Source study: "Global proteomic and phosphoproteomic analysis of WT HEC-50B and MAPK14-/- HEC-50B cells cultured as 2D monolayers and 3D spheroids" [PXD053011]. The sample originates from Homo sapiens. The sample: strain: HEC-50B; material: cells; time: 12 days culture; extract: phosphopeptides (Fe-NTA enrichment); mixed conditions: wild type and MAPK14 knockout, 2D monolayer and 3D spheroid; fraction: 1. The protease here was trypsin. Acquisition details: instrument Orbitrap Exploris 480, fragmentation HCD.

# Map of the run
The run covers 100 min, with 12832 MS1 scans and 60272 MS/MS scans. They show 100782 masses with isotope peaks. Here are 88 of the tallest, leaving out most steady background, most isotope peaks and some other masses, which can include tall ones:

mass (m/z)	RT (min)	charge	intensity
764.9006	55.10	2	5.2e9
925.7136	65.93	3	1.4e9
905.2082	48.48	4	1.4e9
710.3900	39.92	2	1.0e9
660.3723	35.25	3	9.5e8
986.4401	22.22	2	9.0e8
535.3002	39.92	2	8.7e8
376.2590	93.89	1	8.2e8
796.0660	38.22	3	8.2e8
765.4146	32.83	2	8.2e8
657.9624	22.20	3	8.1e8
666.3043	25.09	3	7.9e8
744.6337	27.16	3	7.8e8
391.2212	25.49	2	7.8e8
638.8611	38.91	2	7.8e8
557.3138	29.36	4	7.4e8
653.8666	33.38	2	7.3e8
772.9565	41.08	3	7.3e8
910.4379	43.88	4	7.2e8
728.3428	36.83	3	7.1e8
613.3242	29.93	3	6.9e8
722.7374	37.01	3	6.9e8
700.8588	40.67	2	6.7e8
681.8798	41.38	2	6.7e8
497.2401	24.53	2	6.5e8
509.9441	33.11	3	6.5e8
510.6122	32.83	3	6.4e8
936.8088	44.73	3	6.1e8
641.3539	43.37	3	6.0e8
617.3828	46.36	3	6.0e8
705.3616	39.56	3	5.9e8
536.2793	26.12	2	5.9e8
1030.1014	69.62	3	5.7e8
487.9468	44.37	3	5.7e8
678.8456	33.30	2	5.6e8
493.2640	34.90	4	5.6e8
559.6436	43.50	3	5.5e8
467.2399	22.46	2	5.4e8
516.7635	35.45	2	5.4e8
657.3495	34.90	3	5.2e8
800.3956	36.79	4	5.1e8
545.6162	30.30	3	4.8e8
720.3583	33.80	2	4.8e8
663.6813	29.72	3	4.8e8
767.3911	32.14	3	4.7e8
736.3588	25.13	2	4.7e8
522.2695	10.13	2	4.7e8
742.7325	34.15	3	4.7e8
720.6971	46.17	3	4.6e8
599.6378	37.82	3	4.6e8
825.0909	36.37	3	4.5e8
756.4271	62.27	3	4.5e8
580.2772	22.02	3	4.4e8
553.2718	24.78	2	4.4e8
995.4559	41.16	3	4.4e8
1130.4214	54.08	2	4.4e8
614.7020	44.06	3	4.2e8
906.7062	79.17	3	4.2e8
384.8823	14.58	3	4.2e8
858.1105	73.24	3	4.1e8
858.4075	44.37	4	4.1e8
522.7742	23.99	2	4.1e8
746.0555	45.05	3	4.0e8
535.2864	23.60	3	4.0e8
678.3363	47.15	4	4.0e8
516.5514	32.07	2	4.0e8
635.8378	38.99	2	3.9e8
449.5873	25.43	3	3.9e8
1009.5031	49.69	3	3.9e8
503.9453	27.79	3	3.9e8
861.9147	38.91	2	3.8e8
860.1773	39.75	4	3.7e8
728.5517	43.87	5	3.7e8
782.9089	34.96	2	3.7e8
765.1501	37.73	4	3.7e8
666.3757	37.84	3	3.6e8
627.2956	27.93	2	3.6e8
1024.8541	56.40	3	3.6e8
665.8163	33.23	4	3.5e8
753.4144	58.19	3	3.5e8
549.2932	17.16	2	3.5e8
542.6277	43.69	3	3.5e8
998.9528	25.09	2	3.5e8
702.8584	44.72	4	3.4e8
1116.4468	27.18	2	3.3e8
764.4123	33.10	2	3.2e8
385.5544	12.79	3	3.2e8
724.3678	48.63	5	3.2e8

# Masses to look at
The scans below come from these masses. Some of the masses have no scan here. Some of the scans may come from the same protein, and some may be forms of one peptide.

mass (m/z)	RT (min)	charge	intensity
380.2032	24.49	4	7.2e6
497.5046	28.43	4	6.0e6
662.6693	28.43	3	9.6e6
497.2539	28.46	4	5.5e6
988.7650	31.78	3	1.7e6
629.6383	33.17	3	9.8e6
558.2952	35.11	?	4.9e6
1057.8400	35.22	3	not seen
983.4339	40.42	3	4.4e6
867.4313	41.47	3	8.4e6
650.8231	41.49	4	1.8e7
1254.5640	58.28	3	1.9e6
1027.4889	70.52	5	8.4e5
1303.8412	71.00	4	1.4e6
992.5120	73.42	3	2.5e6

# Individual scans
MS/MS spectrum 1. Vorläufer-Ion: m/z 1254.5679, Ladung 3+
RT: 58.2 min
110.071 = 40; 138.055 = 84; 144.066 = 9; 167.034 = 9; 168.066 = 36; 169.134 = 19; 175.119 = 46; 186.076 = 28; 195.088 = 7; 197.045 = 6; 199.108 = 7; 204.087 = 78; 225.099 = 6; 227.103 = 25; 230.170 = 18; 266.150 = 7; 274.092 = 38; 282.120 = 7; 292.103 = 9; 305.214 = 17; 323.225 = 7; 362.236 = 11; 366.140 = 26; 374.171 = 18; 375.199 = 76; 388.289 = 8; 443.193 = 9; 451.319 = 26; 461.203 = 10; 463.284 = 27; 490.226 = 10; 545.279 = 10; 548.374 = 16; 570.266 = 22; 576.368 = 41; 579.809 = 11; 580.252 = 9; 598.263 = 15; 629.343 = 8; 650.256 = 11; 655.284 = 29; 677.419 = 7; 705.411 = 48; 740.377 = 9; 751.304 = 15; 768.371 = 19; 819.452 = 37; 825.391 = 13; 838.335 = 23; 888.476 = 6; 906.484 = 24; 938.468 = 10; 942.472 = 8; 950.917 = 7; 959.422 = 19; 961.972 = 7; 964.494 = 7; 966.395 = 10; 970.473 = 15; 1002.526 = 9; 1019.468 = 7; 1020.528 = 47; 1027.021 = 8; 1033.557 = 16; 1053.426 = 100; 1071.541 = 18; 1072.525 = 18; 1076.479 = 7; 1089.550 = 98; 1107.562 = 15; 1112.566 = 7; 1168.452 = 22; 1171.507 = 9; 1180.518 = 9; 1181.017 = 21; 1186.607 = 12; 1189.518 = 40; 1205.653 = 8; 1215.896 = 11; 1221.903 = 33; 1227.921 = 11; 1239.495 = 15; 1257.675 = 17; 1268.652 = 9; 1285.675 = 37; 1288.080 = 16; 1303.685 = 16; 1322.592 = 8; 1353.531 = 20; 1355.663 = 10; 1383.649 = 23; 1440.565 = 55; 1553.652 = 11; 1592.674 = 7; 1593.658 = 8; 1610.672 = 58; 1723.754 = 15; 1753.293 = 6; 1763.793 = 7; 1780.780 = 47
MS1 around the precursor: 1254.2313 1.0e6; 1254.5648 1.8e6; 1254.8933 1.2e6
Best match: [TMTpro]-GTLENSNS[Phospho]PVPEFSHGIGISNADSQSTC[Carbamidomethyl]DAER selected as M+1
Estimated probability: 98%
Close rivals: -
From: NEDD4-binding protein 2 (N4BP2, Q86UW6)
Annotated peaks: 110.071 imm. H, 175.119 y1, 195.088 internal-HG, 199.108 internal-PE-CO, 225.099 internal-SH, 227.103 internal-PE, 282.120 internal-SHG, 305.214 cleaved tag, 362.236 b1, 374.171 internal-PEF, 375.199 y3, 461.203 internal-PEFS, 463.284 b2, 490.226 y4, 548.374 a3, 576.368 b3, 598.263 internal-PEFSH, 650.256 y5, 655.284 internal-PEFSHG, 677.419 a4, 705.411 b4, 751.304 y6, 819.452 b5, 838.335 y7, 888.476 b6-H2O, 906.484 b6, 959.422 y18++, 966.395 y8, 970.473 b16-H3PO4++, 1002.526 b7-H2O, 1019.468 b16++, 1020.528 b7, 1027.021 b17-H3PO4++, 1053.426 y9, 1076.479 y20++, 1089.550 b8-H3PO4, 1168.452 y10, 1180.518 y22-H2O++, 1181.017 y22-NH3++, 1186.607 b9-H3PO4, 1189.518 y22++, 1239.495 y11, 1285.675 b10-H3PO4, 1353.531 y12, 1383.649 b10, 1440.565 y13, 1553.652 y14, 1592.674 y15-H2O, 1593.658 y15-NH3, 1610.672 y15, 1723.754 y16, 1780.780 y17

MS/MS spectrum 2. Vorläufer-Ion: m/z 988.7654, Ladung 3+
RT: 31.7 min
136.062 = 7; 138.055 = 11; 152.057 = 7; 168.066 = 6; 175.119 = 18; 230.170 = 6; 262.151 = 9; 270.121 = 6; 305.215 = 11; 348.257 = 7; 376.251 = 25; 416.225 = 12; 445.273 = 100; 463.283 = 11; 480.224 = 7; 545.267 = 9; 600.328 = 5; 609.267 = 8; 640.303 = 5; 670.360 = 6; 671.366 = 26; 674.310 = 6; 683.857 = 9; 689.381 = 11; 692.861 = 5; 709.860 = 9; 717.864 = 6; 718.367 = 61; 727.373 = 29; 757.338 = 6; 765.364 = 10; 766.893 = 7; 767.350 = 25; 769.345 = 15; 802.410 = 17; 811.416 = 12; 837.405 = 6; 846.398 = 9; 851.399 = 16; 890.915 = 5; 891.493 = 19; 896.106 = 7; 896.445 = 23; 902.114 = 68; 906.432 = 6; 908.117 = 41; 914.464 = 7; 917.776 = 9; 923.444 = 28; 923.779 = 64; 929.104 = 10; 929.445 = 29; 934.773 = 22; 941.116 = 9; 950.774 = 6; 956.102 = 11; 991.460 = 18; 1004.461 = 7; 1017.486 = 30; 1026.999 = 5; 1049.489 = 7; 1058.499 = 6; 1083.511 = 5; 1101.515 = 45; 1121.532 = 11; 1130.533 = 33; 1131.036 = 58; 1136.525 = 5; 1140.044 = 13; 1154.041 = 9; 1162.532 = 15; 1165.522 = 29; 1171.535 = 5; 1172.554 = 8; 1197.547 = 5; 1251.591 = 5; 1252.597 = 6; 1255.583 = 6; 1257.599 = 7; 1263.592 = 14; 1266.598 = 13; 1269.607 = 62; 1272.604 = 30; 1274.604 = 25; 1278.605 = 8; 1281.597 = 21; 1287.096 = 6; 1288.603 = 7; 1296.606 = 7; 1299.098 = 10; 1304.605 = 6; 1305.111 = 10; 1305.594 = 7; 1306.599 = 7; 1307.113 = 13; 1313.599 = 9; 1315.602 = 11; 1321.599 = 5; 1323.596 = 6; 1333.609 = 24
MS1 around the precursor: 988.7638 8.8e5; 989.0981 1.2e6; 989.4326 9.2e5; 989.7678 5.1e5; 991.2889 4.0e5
Best match: [TMTpro]-AS[Phospho]PEPQRENAS[Phospho]PAPGTTAEEAM[Oxidation]SR
Estimated probability: 90%
Close rivals: -
From: Large proline-rich protein BAG6 (BAG6, P46379)
Annotated peaks: 175.119 y1, 262.151 y2, 305.215 cleaved tag, 348.257 a1, 376.251 b1, 416.225 y4-CH4SO, 445.273 b2-H3PO4, 480.224 y4, 545.267 y5-CH4SO, 609.267 y5, 640.303 b3, 671.366 b4-H3PO4, 674.310 y6-CH4SO, 683.857 b10-H3PO4++, 767.350 b11-H3PO4++, 769.345 b4, 846.398 y8-CH4SO, 851.399 b13-H3PO4++, 956.102 parent-H3PO4+++, 1004.461 y10-CH4SO, 1049.489 y20-H3PO4++, 1101.515 y11-CH4SO, 1162.532 y22-H3PO4++, 1165.522 y11, 1172.554 y12-CH4SO, 1269.607 y13-CH4SO, 1315.602 y13-H2O, 1333.609 y13

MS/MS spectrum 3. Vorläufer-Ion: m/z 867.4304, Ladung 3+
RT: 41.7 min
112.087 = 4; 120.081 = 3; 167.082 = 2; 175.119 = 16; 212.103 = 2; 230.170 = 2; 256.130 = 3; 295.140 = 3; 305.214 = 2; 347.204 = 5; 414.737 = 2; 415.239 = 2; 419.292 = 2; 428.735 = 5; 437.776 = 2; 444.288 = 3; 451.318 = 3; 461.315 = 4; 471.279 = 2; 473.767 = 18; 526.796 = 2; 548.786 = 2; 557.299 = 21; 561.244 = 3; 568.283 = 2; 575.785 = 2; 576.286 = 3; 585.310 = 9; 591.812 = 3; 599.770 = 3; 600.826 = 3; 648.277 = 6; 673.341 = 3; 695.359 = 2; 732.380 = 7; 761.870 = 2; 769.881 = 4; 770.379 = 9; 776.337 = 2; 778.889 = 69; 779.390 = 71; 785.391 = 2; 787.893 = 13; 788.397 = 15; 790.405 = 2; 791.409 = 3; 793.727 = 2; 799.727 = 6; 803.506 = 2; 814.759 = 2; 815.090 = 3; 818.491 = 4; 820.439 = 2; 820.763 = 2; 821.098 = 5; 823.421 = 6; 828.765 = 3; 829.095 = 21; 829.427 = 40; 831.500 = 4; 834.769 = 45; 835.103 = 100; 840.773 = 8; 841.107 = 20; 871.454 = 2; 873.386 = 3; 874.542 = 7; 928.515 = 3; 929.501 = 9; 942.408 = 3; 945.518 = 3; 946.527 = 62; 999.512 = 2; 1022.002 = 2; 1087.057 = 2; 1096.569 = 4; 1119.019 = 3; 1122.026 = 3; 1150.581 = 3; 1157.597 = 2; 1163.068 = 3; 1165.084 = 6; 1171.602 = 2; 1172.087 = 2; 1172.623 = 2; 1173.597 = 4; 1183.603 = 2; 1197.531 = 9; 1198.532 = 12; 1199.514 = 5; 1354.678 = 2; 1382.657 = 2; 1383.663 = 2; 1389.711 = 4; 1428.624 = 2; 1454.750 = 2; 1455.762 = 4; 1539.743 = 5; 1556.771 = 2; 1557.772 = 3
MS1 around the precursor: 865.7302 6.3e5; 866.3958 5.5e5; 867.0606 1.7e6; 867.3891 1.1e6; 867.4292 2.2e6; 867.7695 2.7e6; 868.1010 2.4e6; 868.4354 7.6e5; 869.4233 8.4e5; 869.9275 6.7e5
Best match: [TMTpro]-RLQEDPNYS[Phospho]PQRFPNAQR
Estimated probability: 99%
Close rivals: -
From: Large proline-rich protein BAG6 (BAG6, P46379)
Annotated peaks: 112.087 imm. R-NH3, 120.081 imm. F, 175.119 y1, 305.214 cleaved tag, 461.315 b1, 473.767 b5++, 548.786 y9-NH3++, 557.299 y9++, 568.283 y5-NH3, 585.310 y5, 591.812 y10-H3PO4++, 673.341 y11-H3PO4++, 695.359 b9-H3PO4++, 732.380 y6, 778.889 y13-H3PO4++, 779.390 y13-H3PO4++ 13C, 803.506 a4, 831.500 b4, 834.769 parent-H3PO4+++, 835.103 parent-H3PO4+++ 13C, 871.454 y7-NH3, 928.515 b5-H2O, 929.501 b5-NH3, 946.527 b5, 999.512 y8-NH3, 1096.569 y9-NH3, 1389.711 b9-H3PO4, 1556.771 y13-H3PO4, 1557.772 y13-H3PO4 13C

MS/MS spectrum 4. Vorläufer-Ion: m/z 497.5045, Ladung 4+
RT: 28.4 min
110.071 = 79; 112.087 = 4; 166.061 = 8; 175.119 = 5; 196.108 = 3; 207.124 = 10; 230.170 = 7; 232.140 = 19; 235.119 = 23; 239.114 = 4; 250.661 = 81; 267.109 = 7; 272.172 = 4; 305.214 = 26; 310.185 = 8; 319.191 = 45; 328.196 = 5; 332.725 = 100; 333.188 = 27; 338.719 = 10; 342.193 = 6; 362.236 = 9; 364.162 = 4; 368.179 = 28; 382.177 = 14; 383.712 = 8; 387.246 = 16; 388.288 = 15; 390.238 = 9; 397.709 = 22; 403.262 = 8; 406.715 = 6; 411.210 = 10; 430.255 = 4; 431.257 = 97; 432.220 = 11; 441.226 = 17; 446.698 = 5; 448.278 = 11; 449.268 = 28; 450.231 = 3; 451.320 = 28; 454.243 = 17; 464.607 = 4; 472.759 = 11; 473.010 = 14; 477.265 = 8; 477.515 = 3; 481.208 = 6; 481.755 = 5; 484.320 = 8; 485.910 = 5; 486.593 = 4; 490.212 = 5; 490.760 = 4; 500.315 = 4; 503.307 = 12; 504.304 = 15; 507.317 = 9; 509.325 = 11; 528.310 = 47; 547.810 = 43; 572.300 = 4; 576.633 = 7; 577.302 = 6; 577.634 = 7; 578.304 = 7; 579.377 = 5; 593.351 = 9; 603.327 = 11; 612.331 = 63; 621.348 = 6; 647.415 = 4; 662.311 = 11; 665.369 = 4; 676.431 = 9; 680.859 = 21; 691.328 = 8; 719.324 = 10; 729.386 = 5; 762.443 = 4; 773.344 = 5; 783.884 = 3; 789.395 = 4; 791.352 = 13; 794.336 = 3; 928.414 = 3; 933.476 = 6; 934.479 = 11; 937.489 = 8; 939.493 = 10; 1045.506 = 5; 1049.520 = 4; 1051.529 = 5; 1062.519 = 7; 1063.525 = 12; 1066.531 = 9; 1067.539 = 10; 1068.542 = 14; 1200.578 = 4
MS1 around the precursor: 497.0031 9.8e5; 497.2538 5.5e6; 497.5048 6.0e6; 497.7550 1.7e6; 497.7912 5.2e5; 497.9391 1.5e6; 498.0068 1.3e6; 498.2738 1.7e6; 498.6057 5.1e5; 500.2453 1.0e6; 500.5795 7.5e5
Best match: [TMTpro]-GS[Phospho]PHESVEDGRK[TMTpro] selected as M+1
Estimated probability: 99%
Close rivals: -
From: NEDD4-binding protein 2 (N4BP2, Q86UW6)
Annotated peaks: 110.071 imm. H, 112.087 imm. R-NH3, 207.124 internal-PH-CO, 235.119 internal-PH, 239.114 internal-HE-CO, 267.109 internal-HE, 305.214 cleaved tag, 332.725 y3++, 333.188 b4-H3PO4++, 362.236 b1, 364.162 internal-PHE, 382.177 b4++, 390.238 y4++, 397.709 b5-H3PO4++, 431.257 b2-H3PO4, 441.226 b6-H3PO4++, 446.698 b5++, 451.320 y1, 454.243 y9+++, 472.759 parent-H3PO4++++, 473.010 parent-H3PO4++++ 13C, 481.208 b6-H2O++, 486.593 y10+++, 490.212 b6++, 490.760 b7-H3PO4++, 528.310 b3-H3PO4, 547.810 y7++, 603.327 y8-H2O++, 612.331 y8++, 647.415 y3-NH3, 665.369 b4-H3PO4, 680.859 y9++, 729.386 y10++, 762.443 y4-NH3

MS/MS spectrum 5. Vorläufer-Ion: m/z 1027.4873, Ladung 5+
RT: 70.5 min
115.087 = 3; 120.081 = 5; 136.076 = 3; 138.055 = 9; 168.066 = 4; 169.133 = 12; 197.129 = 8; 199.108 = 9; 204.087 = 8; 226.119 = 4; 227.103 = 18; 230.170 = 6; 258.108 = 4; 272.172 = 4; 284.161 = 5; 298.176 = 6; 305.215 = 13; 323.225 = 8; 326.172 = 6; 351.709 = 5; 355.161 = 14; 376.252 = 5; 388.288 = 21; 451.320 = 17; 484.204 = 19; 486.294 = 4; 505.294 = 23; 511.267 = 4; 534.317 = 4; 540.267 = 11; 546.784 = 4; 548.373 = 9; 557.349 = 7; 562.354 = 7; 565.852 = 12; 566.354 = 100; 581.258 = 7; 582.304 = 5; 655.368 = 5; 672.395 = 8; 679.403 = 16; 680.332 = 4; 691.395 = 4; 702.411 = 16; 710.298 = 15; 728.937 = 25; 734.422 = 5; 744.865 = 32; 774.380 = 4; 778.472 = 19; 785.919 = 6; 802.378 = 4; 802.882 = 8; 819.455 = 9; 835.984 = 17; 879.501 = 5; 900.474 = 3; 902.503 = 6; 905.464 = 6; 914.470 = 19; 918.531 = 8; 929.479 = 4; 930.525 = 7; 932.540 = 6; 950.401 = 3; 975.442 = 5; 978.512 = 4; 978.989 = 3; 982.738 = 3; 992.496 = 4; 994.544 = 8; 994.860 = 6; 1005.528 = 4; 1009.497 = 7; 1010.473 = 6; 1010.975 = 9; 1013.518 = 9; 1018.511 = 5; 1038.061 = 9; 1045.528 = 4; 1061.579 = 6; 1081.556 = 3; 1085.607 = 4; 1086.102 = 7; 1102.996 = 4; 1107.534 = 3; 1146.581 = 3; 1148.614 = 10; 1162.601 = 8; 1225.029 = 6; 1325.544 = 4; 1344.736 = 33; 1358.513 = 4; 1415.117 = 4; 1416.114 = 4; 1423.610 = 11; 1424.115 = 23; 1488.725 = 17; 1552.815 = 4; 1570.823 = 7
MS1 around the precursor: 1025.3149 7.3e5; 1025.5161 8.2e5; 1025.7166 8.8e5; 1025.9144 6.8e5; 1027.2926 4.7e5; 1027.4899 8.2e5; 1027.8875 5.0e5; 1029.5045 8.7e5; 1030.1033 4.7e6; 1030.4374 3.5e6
Best match: [TMTpro]-AEPPK[TMTpro]PEVVDSTESIPVS[Phospho]DEDSDAMVDDPNDEDFVPFRPR selected as M+2
Estimated probability: 50%
Close rivals: [TMTpro]-AEPPK[TMTpro]PEVVDSTESIPVSDEDS[Phospho]DAMVDDPNDEDFVPFRPR selected as M+2 (35%)
From: Zinc finger MYM-type protein 3 (ZMYM3, Q14202)
Annotated peaks, taking the likeliest candidate: 120.081 imm. F, 272.172 y2, 298.176 internal-SIP, 305.215 cleaved tag, 326.172 internal-PEV, 376.252 b1, 505.294 b2, 540.267 internal-PEVVD, 557.349 b5-H2O++, 566.354 b5++, 655.368 y5-NH3, 672.395 y5, 679.403 b7++, 728.937 b8++, 744.865 y12++, 778.472 b9++, 802.378 y13++, 802.882 y13++ 13C, 835.984 b10++, 879.501 b11++, 918.531 y7, 994.544 b13++, 1010.473 y17++, 1010.975 y17++ 13C, 1038.061 b14++, 1085.607 b15-H2O++, 1086.102 b15-H2O++ 13C, 1162.601 y9, 1325.544 y23-H3PO4++, 1423.610 y25-H3PO4++, 1424.115 y25-H3PO4++ 13C, 1488.725 y12

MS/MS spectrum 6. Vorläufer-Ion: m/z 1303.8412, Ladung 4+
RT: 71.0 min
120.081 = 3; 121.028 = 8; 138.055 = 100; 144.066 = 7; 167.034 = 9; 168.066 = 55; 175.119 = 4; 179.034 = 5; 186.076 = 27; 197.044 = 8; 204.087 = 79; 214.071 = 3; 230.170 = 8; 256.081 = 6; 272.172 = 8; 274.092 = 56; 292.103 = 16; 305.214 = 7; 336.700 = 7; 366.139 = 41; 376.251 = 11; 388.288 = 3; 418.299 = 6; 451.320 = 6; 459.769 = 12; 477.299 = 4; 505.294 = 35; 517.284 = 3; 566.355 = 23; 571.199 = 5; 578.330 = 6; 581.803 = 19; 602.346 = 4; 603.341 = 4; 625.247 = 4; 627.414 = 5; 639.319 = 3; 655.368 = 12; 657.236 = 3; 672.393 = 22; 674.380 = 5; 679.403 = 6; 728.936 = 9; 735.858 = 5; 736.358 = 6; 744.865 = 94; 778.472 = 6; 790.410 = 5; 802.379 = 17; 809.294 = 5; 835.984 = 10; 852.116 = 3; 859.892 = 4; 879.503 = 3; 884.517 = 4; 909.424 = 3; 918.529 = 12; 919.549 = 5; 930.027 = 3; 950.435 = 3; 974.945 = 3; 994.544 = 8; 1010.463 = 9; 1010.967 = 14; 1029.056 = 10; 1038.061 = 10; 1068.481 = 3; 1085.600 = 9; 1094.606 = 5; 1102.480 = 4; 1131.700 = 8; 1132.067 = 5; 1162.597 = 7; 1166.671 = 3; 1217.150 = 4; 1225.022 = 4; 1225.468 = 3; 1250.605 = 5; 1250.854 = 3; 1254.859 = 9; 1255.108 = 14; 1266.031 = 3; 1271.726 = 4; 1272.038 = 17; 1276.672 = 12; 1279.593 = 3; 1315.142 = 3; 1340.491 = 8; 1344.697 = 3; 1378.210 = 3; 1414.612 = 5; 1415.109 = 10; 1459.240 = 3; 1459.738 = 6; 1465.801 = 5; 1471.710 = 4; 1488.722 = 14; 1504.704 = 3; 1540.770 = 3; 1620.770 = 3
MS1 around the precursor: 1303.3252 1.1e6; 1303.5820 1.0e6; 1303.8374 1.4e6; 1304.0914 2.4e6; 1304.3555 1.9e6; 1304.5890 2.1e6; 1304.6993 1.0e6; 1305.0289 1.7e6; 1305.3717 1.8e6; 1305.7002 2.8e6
Best match: [TMTpro]-AEPPK[TMTpro]PEVVDSTESIPVS[Phospho]DEDS[Phospho]DAMVDDPNDEDFVPFRPR selected as M+1
Estimated probability: 50%
Close rivals: [TMTpro]-AEPPK[TMTpro]PEVVDSTES[Phospho]IPVSDEDS[Phospho]DAMVDDPNDEDFVPFRPR selected as M+1 (30%); [TMTpro]-AEPPK[TMTpro]PEVVDSTES[Phospho]IPVS[Phospho]DEDSDAMVDDPNDEDFVPFRPR selected as M+1 (15%)
From: Zinc finger MYM-type protein 3 (ZMYM3, Q14202)
Annotated peaks, taking the likeliest candidate: 120.081 imm. F, 175.119 y1, 272.172 y2, 305.214 cleaved tag, 336.700 y5++, 376.251 b1, 459.769 y7++, 477.299 a2, 505.294 b2, 517.284 y8++, 566.355 b5++, 571.199 internal-PNDED, 581.803 y9++, 602.346 b3, 627.414 internal-PPK[TMTpro], 639.319 y10++, 655.368 y5-NH3, 672.393 y5, 679.403 b7++, 728.936 b8++, 735.858 y12-H2O++, 736.358 y12-NH3++, 744.865 y12++, 778.472 b9++, 802.379 y13++, 835.984 b10++, 859.892 y14++, 879.503 b11++, 909.424 y15++, 918.529 y7, 930.027 b12++, 974.945 y16++, 994.544 b13++, 1010.463 y17++, 1010.967 y17++ 13C, 1029.056 b14-H2O++, 1038.061 b14++, 1085.600 b15-H2O++, 1094.606 b15++, 1102.480 y19-H3PO4++, 1131.700 b5, 1162.597 y9, 1488.722 y12

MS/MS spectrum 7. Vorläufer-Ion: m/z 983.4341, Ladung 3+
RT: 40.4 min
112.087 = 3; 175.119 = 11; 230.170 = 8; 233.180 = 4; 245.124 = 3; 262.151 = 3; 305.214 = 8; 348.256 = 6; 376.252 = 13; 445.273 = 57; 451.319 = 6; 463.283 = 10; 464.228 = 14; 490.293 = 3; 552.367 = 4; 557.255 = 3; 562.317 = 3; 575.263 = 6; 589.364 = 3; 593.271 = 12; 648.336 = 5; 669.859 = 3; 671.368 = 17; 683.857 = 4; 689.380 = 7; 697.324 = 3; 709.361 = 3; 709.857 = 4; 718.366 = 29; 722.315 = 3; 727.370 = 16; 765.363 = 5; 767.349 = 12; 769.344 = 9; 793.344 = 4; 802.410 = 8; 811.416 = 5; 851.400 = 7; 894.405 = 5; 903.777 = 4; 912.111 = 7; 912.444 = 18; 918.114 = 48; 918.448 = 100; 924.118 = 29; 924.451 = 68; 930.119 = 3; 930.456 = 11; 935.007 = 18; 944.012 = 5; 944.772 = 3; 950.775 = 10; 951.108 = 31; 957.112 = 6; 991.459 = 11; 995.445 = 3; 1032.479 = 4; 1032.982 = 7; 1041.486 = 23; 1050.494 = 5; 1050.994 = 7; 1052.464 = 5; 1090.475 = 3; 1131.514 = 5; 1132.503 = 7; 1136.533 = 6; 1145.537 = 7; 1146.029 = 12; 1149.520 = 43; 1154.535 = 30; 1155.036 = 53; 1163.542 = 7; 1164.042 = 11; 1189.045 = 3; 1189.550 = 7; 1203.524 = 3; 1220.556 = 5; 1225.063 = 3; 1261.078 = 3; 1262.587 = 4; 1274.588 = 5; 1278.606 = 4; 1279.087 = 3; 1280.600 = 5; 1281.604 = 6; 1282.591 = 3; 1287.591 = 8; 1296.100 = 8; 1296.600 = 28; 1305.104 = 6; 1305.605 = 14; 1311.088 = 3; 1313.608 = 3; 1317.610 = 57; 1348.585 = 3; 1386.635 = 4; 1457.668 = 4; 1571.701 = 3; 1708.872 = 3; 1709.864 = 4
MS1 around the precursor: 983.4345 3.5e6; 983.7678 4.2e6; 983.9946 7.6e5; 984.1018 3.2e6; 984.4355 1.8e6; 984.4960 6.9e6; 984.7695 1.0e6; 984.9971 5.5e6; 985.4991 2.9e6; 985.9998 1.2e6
Relative to scan 2, the neutral mass is about 15.99 Da lighter. Recurring here: that scan's b1, b4, y1 and y2. Moved by the same mass: that scan's y4 to 464.228, y5 to 593.271, y11 to 1149.520, y13 to 1317.610.
Best match: [TMTpro]-AS[Phospho]PEPQRENAS[Phospho]PAPGTTAEEAMSR
Estimated probability: 99%
Close rivals: -
From: Large proline-rich protein BAG6 (BAG6, P46379)
Annotated peaks: 112.087 imm. R-NH3, 175.119 y1, 245.124 y2-NH3, 262.151 y2, 305.214 cleaved tag, 348.256 a1, 376.252 b1, 445.273 b2-H3PO4, 464.228 y4, 557.255 internal-PGTTAE, 575.263 y11++, 593.271 y5, 648.336 b9-H3PO4++, 671.368 b4-H3PO4, 683.857 b10-H3PO4++, 697.324 b9++, 722.315 y6, 767.349 b11-H3PO4++, 769.344 b4, 793.344 y7, 851.400 b13-H3PO4++, 894.405 y8, 950.775 parent-H3PO4+++, 951.108 parent-H3PO4+++ 13C, 995.445 y9, 1041.486 y20-H3PO4++, 1052.464 y10, 1090.475 y20++, 1131.514 y11-H2O, 1132.503 y11-NH3, 1149.520 y11, 1154.535 y22-H3PO4++, 1155.036 y22-H3PO4++ 13C, 1203.524 y22++, 1220.556 y12, 1317.610 y13, 1386.635 y14-H3PO4, 1457.668 y15-H3PO4, 1571.701 y16-H3PO4

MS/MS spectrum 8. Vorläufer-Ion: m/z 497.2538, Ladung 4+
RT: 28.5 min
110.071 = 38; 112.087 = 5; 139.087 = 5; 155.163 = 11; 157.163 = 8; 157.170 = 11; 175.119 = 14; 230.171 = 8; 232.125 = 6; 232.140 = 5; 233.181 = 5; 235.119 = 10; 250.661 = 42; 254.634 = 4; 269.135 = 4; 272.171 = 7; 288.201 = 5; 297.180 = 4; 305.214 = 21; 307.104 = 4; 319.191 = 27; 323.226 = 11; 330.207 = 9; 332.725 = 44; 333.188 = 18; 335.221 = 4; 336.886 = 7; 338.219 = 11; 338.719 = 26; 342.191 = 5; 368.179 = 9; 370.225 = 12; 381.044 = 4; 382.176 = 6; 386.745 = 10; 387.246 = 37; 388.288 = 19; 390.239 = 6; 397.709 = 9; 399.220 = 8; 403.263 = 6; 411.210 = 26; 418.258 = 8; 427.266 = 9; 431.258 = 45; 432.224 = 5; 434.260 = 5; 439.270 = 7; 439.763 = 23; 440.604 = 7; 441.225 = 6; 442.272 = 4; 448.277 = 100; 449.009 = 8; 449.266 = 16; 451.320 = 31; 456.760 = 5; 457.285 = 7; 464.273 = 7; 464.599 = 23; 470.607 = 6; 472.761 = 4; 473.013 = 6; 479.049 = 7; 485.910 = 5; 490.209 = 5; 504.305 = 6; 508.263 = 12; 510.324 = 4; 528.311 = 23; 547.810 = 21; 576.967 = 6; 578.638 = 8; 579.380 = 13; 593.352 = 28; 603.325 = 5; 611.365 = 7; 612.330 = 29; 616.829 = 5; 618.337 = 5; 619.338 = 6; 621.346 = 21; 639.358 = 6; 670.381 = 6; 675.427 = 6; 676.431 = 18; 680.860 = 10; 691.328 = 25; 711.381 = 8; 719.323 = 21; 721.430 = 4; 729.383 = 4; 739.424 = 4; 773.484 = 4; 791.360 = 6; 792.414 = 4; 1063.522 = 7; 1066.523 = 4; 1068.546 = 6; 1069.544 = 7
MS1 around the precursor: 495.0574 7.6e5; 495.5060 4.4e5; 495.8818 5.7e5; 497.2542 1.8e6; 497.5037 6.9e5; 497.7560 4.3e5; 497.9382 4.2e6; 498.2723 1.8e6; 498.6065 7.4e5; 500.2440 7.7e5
Best match: [TMTpro]-GS[Phospho]PHESVEDGRK[TMTpro]
Estimated probability: 99%
Close rivals: -
From: NEDD4-binding protein 2 (N4BP2, Q86UW6)
Annotated peaks: 110.071 imm. H, 112.087 imm. R-NH3, 305.214 cleaved tag, 332.725 y3++, 333.188 b4-H3PO4++, 382.176 b4++, 390.239 y4++, 397.709 b5-H3PO4++, 431.258 b2-H3PO4, 441.225 b6-H3PO4++, 451.320 y1, 472.761 parent-H3PO4++++, 473.013 parent-H3PO4++++ 13C, 490.209 b6++, 528.311 b3-H3PO4, 547.810 y7++, 603.325 y8-H2O++, 612.330 y8++, 680.860 y9++, 729.383 y10++

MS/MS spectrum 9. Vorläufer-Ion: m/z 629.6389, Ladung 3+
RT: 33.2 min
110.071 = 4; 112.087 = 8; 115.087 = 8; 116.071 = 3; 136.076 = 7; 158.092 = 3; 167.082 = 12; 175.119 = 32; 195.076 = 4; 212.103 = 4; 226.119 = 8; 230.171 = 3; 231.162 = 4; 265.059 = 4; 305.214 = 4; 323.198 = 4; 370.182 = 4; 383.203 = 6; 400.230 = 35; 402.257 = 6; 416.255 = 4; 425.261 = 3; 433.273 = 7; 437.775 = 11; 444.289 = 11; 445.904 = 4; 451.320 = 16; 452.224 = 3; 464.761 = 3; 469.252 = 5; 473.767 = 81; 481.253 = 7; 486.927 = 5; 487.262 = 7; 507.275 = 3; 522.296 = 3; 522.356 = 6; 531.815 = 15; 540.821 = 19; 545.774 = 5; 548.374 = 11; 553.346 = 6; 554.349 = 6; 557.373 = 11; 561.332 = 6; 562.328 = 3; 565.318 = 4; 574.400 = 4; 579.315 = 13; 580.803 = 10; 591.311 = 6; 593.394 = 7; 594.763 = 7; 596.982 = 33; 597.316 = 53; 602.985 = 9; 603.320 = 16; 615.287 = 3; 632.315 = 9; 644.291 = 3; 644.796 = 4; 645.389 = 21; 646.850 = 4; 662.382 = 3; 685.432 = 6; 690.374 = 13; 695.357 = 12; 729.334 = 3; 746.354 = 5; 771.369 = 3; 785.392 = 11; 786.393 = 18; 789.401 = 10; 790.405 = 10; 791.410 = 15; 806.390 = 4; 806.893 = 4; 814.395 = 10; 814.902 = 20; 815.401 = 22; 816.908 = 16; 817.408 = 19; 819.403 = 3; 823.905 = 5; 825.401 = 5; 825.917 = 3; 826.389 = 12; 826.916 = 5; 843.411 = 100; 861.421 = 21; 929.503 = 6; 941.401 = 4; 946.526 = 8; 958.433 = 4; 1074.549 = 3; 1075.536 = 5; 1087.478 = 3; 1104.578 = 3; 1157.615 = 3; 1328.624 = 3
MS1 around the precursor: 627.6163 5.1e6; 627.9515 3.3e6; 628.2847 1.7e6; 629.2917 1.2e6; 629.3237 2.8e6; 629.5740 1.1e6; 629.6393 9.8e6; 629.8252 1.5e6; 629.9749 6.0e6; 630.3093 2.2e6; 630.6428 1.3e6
Relative to scan 3, the neutral mass is about 713.37 Da lighter. The peaks in common include scan 3's b5, b5++ and y1.
Best match: [TMTpro]-RLQEDPNYS[Phospho]PQR
Estimated probability: 99%
Close rivals: -
From: Large proline-rich protein BAG6 (BAG6, P46379)
Annotated peaks: 112.087 imm. R-NH3, 136.076 imm. Y, 158.092 y1-NH3, 175.119 y1, 231.162 b1++, 305.214 cleaved tag, 383.203 y3-NH3, 400.230 y3, 416.255 b4++, 464.761 b5-H2O++, 469.252 y4-H3PO4, 473.767 b5++, 522.296 b6++, 557.373 b2-NH3, 574.400 b2, 579.315 b7++, 596.982 parent-H3PO4+++, 597.316 parent-H3PO4+++ 13C, 632.315 y5-H3PO4, 685.432 b3-NH3, 695.357 b9-H3PO4++, 746.354 y6-H3PO4, 843.411 y7-H3PO4, 929.503 b5-NH3, 946.526 b5, 958.433 y8-H3PO4, 1087.478 y9-H3PO4, 1157.615 b7, 1328.624 y11-H3PO4

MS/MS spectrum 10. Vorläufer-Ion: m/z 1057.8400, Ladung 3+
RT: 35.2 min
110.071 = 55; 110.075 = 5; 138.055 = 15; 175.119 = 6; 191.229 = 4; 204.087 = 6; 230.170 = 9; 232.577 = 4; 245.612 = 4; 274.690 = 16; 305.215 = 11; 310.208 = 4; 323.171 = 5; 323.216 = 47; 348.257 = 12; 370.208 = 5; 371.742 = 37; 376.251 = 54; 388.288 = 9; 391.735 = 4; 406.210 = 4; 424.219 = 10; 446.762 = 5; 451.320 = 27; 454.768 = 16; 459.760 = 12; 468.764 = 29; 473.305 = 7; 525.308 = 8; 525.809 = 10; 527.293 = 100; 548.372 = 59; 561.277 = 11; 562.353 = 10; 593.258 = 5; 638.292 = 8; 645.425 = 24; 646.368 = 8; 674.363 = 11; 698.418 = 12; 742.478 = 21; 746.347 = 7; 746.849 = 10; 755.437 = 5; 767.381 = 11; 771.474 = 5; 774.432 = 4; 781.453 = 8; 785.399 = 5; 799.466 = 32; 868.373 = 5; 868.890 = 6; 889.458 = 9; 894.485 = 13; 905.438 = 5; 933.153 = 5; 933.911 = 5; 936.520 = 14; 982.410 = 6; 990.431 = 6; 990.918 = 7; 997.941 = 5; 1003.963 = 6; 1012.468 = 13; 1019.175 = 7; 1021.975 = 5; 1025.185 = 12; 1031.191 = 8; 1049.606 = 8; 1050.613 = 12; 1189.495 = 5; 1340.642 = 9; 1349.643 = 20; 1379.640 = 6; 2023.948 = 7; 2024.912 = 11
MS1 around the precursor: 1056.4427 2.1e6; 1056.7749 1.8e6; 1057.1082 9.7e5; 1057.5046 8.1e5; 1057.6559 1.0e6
Best match: [TMTpro]-APPQTHLPS[Phospho]GASSGTGSASATHGGGSPPGTR selected as M+2
Estimated probability: 30%
Close rivals: [TMTpro]-APPQTHLPSGAS[Phospho]SGTGSASATHGGGSPPGTR selected as M+2 (15%); [TMTpro]-APPQTHLPSGASSGTGSASATHGGGS[Phospho]PPGTR selected as M+2 (15%); [TMTpro]-APPQTHLPSGASS[Phospho]GTGSASATHGGGSPPGTR selected as M+2 (15%)
From: Large proline-rich protein BAG6 (BAG6, P46379), if the peptide is right
Annotated peaks, taking the likeliest candidate: 110.071 imm. H, 175.119 y1, 305.215 cleaved tag, 323.171 internal-PPQ, 348.257 a1, 376.251 b1, 424.219 internal-PPQT, 459.760 b6-H2O++, 468.764 b6++, 473.305 b2, 525.308 b7++, 525.809 b7++ 13C, 527.293 y5, 561.277 internal-PPQTH, 674.363 internal-PPQTHL, 698.418 b4, 767.381 y9-H2O, 771.474 a5, 781.453 b5-H2O, 785.399 y9, 799.466 b5, 936.520 b6, 1049.606 b7, 1050.613 b7 13C, 1379.640 y16-NH3

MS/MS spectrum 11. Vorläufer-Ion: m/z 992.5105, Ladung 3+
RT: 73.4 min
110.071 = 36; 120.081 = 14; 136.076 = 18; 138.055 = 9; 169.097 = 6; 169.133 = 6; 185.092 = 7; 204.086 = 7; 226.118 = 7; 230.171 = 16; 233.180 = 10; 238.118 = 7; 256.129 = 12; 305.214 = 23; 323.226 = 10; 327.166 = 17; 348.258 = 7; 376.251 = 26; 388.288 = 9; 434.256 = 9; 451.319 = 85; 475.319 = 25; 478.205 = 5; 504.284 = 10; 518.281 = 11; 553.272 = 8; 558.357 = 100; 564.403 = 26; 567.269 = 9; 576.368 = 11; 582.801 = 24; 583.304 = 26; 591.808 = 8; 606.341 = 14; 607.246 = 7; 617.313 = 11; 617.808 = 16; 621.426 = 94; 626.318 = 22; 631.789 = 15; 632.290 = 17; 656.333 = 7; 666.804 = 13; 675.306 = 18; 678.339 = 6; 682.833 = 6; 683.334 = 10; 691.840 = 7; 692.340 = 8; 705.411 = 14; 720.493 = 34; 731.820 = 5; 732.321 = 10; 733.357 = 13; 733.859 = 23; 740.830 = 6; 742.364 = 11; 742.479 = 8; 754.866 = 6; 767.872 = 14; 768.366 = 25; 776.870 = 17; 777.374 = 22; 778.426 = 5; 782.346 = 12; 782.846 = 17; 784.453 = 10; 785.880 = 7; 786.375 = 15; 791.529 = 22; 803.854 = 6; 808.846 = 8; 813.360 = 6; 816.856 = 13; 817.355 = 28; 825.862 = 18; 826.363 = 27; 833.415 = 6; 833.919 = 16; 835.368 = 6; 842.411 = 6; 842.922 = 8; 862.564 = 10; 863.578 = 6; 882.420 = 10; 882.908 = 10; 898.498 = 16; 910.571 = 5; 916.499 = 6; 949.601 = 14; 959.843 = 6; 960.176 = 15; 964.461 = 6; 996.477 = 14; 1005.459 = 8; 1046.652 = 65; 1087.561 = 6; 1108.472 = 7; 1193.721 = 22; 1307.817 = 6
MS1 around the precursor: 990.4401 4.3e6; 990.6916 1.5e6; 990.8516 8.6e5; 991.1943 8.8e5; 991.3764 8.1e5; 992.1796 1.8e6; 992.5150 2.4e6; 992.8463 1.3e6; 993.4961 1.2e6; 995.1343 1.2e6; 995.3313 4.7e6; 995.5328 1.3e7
Best match: [TMTpro]-AVT[Phospho]PENHESMTSIFPSAAVGLK[TMTpro] selected as M+1
Estimated probability: 99%
Close rivals: -
From: NEDD4-binding protein 2 (N4BP2, Q86UW6)
Annotated peaks: 110.071 imm. H, 120.081 imm. F, 185.092 internal-PS, 238.118 internal-PSA-H2O, 256.129 internal-PSA, 305.214 cleaved tag, 327.166 internal-PSAA, 348.258 a1, 376.251 b1, 451.319 y1, 475.319 b2, 478.205 internal-PENH, 518.281 b7-H3PO4++, 558.357 b3-H3PO4, 564.403 y2, 567.269 b7++, 582.801 b8-H3PO4++, 583.304 b8-H3PO4++ 13C, 607.246 internal-PENHE, 621.426 y3, 626.318 b9-H3PO4++, 631.789 b8++, 632.290 b8++ 13C, 656.333 b3, 675.306 b9++, 691.840 b10-H3PO4++, 692.340 b10-H3PO4++ 13C, 720.493 y4, 731.820 b10-H2O++, 732.321 b10-H2O++ 13C, 740.830 b10++, 742.364 b11-H3PO4++, 782.346 b11-H2O++, 782.846 b11-H2O++ 13C, 784.453 b5-H3PO4, 785.880 b12-H3PO4++, 786.375 b12-H3PO4++ 13C, 791.529 y5, 825.862 b12-H2O++, 826.363 b12-H2O++ 13C, 842.411 b13-H3PO4++, 862.564 y6, 898.498 b6-H3PO4, 949.601 y7, 996.477 b6, 1046.652 y8, 1193.721 y9

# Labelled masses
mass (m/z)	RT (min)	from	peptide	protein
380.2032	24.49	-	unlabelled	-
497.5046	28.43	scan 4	[TMTpro]-GS[Phospho]PHESVEDGRK[TMTpro] selected as M+1	N4BP2
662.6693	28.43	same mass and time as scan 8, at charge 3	[TMTpro]-GS[Phospho]PHESVEDGRK[TMTpro]	N4BP2
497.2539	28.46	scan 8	[TMTpro]-GS[Phospho]PHESVEDGRK[TMTpro]	N4BP2
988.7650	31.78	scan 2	[TMTpro]-AS[Phospho]PEPQRENAS[Phospho]PAPGTTAEEAM[Oxidation]SR	BAG6
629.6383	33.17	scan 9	[TMTpro]-RLQEDPNYS[Phospho]PQR	BAG6
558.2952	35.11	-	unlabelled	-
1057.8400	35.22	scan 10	[TMTpro]-APPQTHLPS[Phospho]GASSGTGSASATHGGGSPPGTR selected as M+2 (only a guess)	BAG6, if the peptide is right
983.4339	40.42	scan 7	[TMTpro]-AS[Phospho]PEPQRENAS[Phospho]PAPGTTAEEAMSR	BAG6
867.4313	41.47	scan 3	[TMTpro]-RLQEDPNYS[Phospho]PQRFPNAQR	BAG6
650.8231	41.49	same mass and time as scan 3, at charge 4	[TMTpro]-RLQEDPNYS[Phospho]PQRFPNAQR	BAG6
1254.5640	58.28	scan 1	[TMTpro]-GTLENSNS[Phospho]PVPEFSHGIGISNADSQSTC[Carbamidomethyl]DAER selected as M+1	N4BP2
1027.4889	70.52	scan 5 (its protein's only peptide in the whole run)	[TMTpro]-AEPPK[TMTpro]PEVVDSTESIPVS[Phospho]DEDSDAMVDDPNDEDFVPFRPR selected as M+2 (site uncertain)	ZMYM3 (rests on one peptide)
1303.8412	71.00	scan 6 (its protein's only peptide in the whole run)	[TMTpro]-AEPPK[TMTpro]PEVVDSTESIPVS[Phospho]DEDS[Phospho]DAMVDDPNDEDFVPFRPR selected as M+1 (site uncertain)	ZMYM3 (rests on one peptide)
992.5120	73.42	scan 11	[TMTpro]-AVT[Phospho]PENHESMTSIFPSAAVGLK[TMTpro] selected as M+1	N4BP2

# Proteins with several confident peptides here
- Scans 1, 4, 8 and 11: 3 peptides of NEDD4-binding protein 2 (N4BP2, Q86UW6). These scans cover residues 842-853, 1167-1198 and 1208-1229 of its 1770 residues.
- Scans 2, 3, 7 and 9: 3 peptides of Large proline-rich protein BAG6 (BAG6, P46379). These scans cover residues 963-986 and 1109-1126 of its 1132 residues. Scan 10 may belong here too.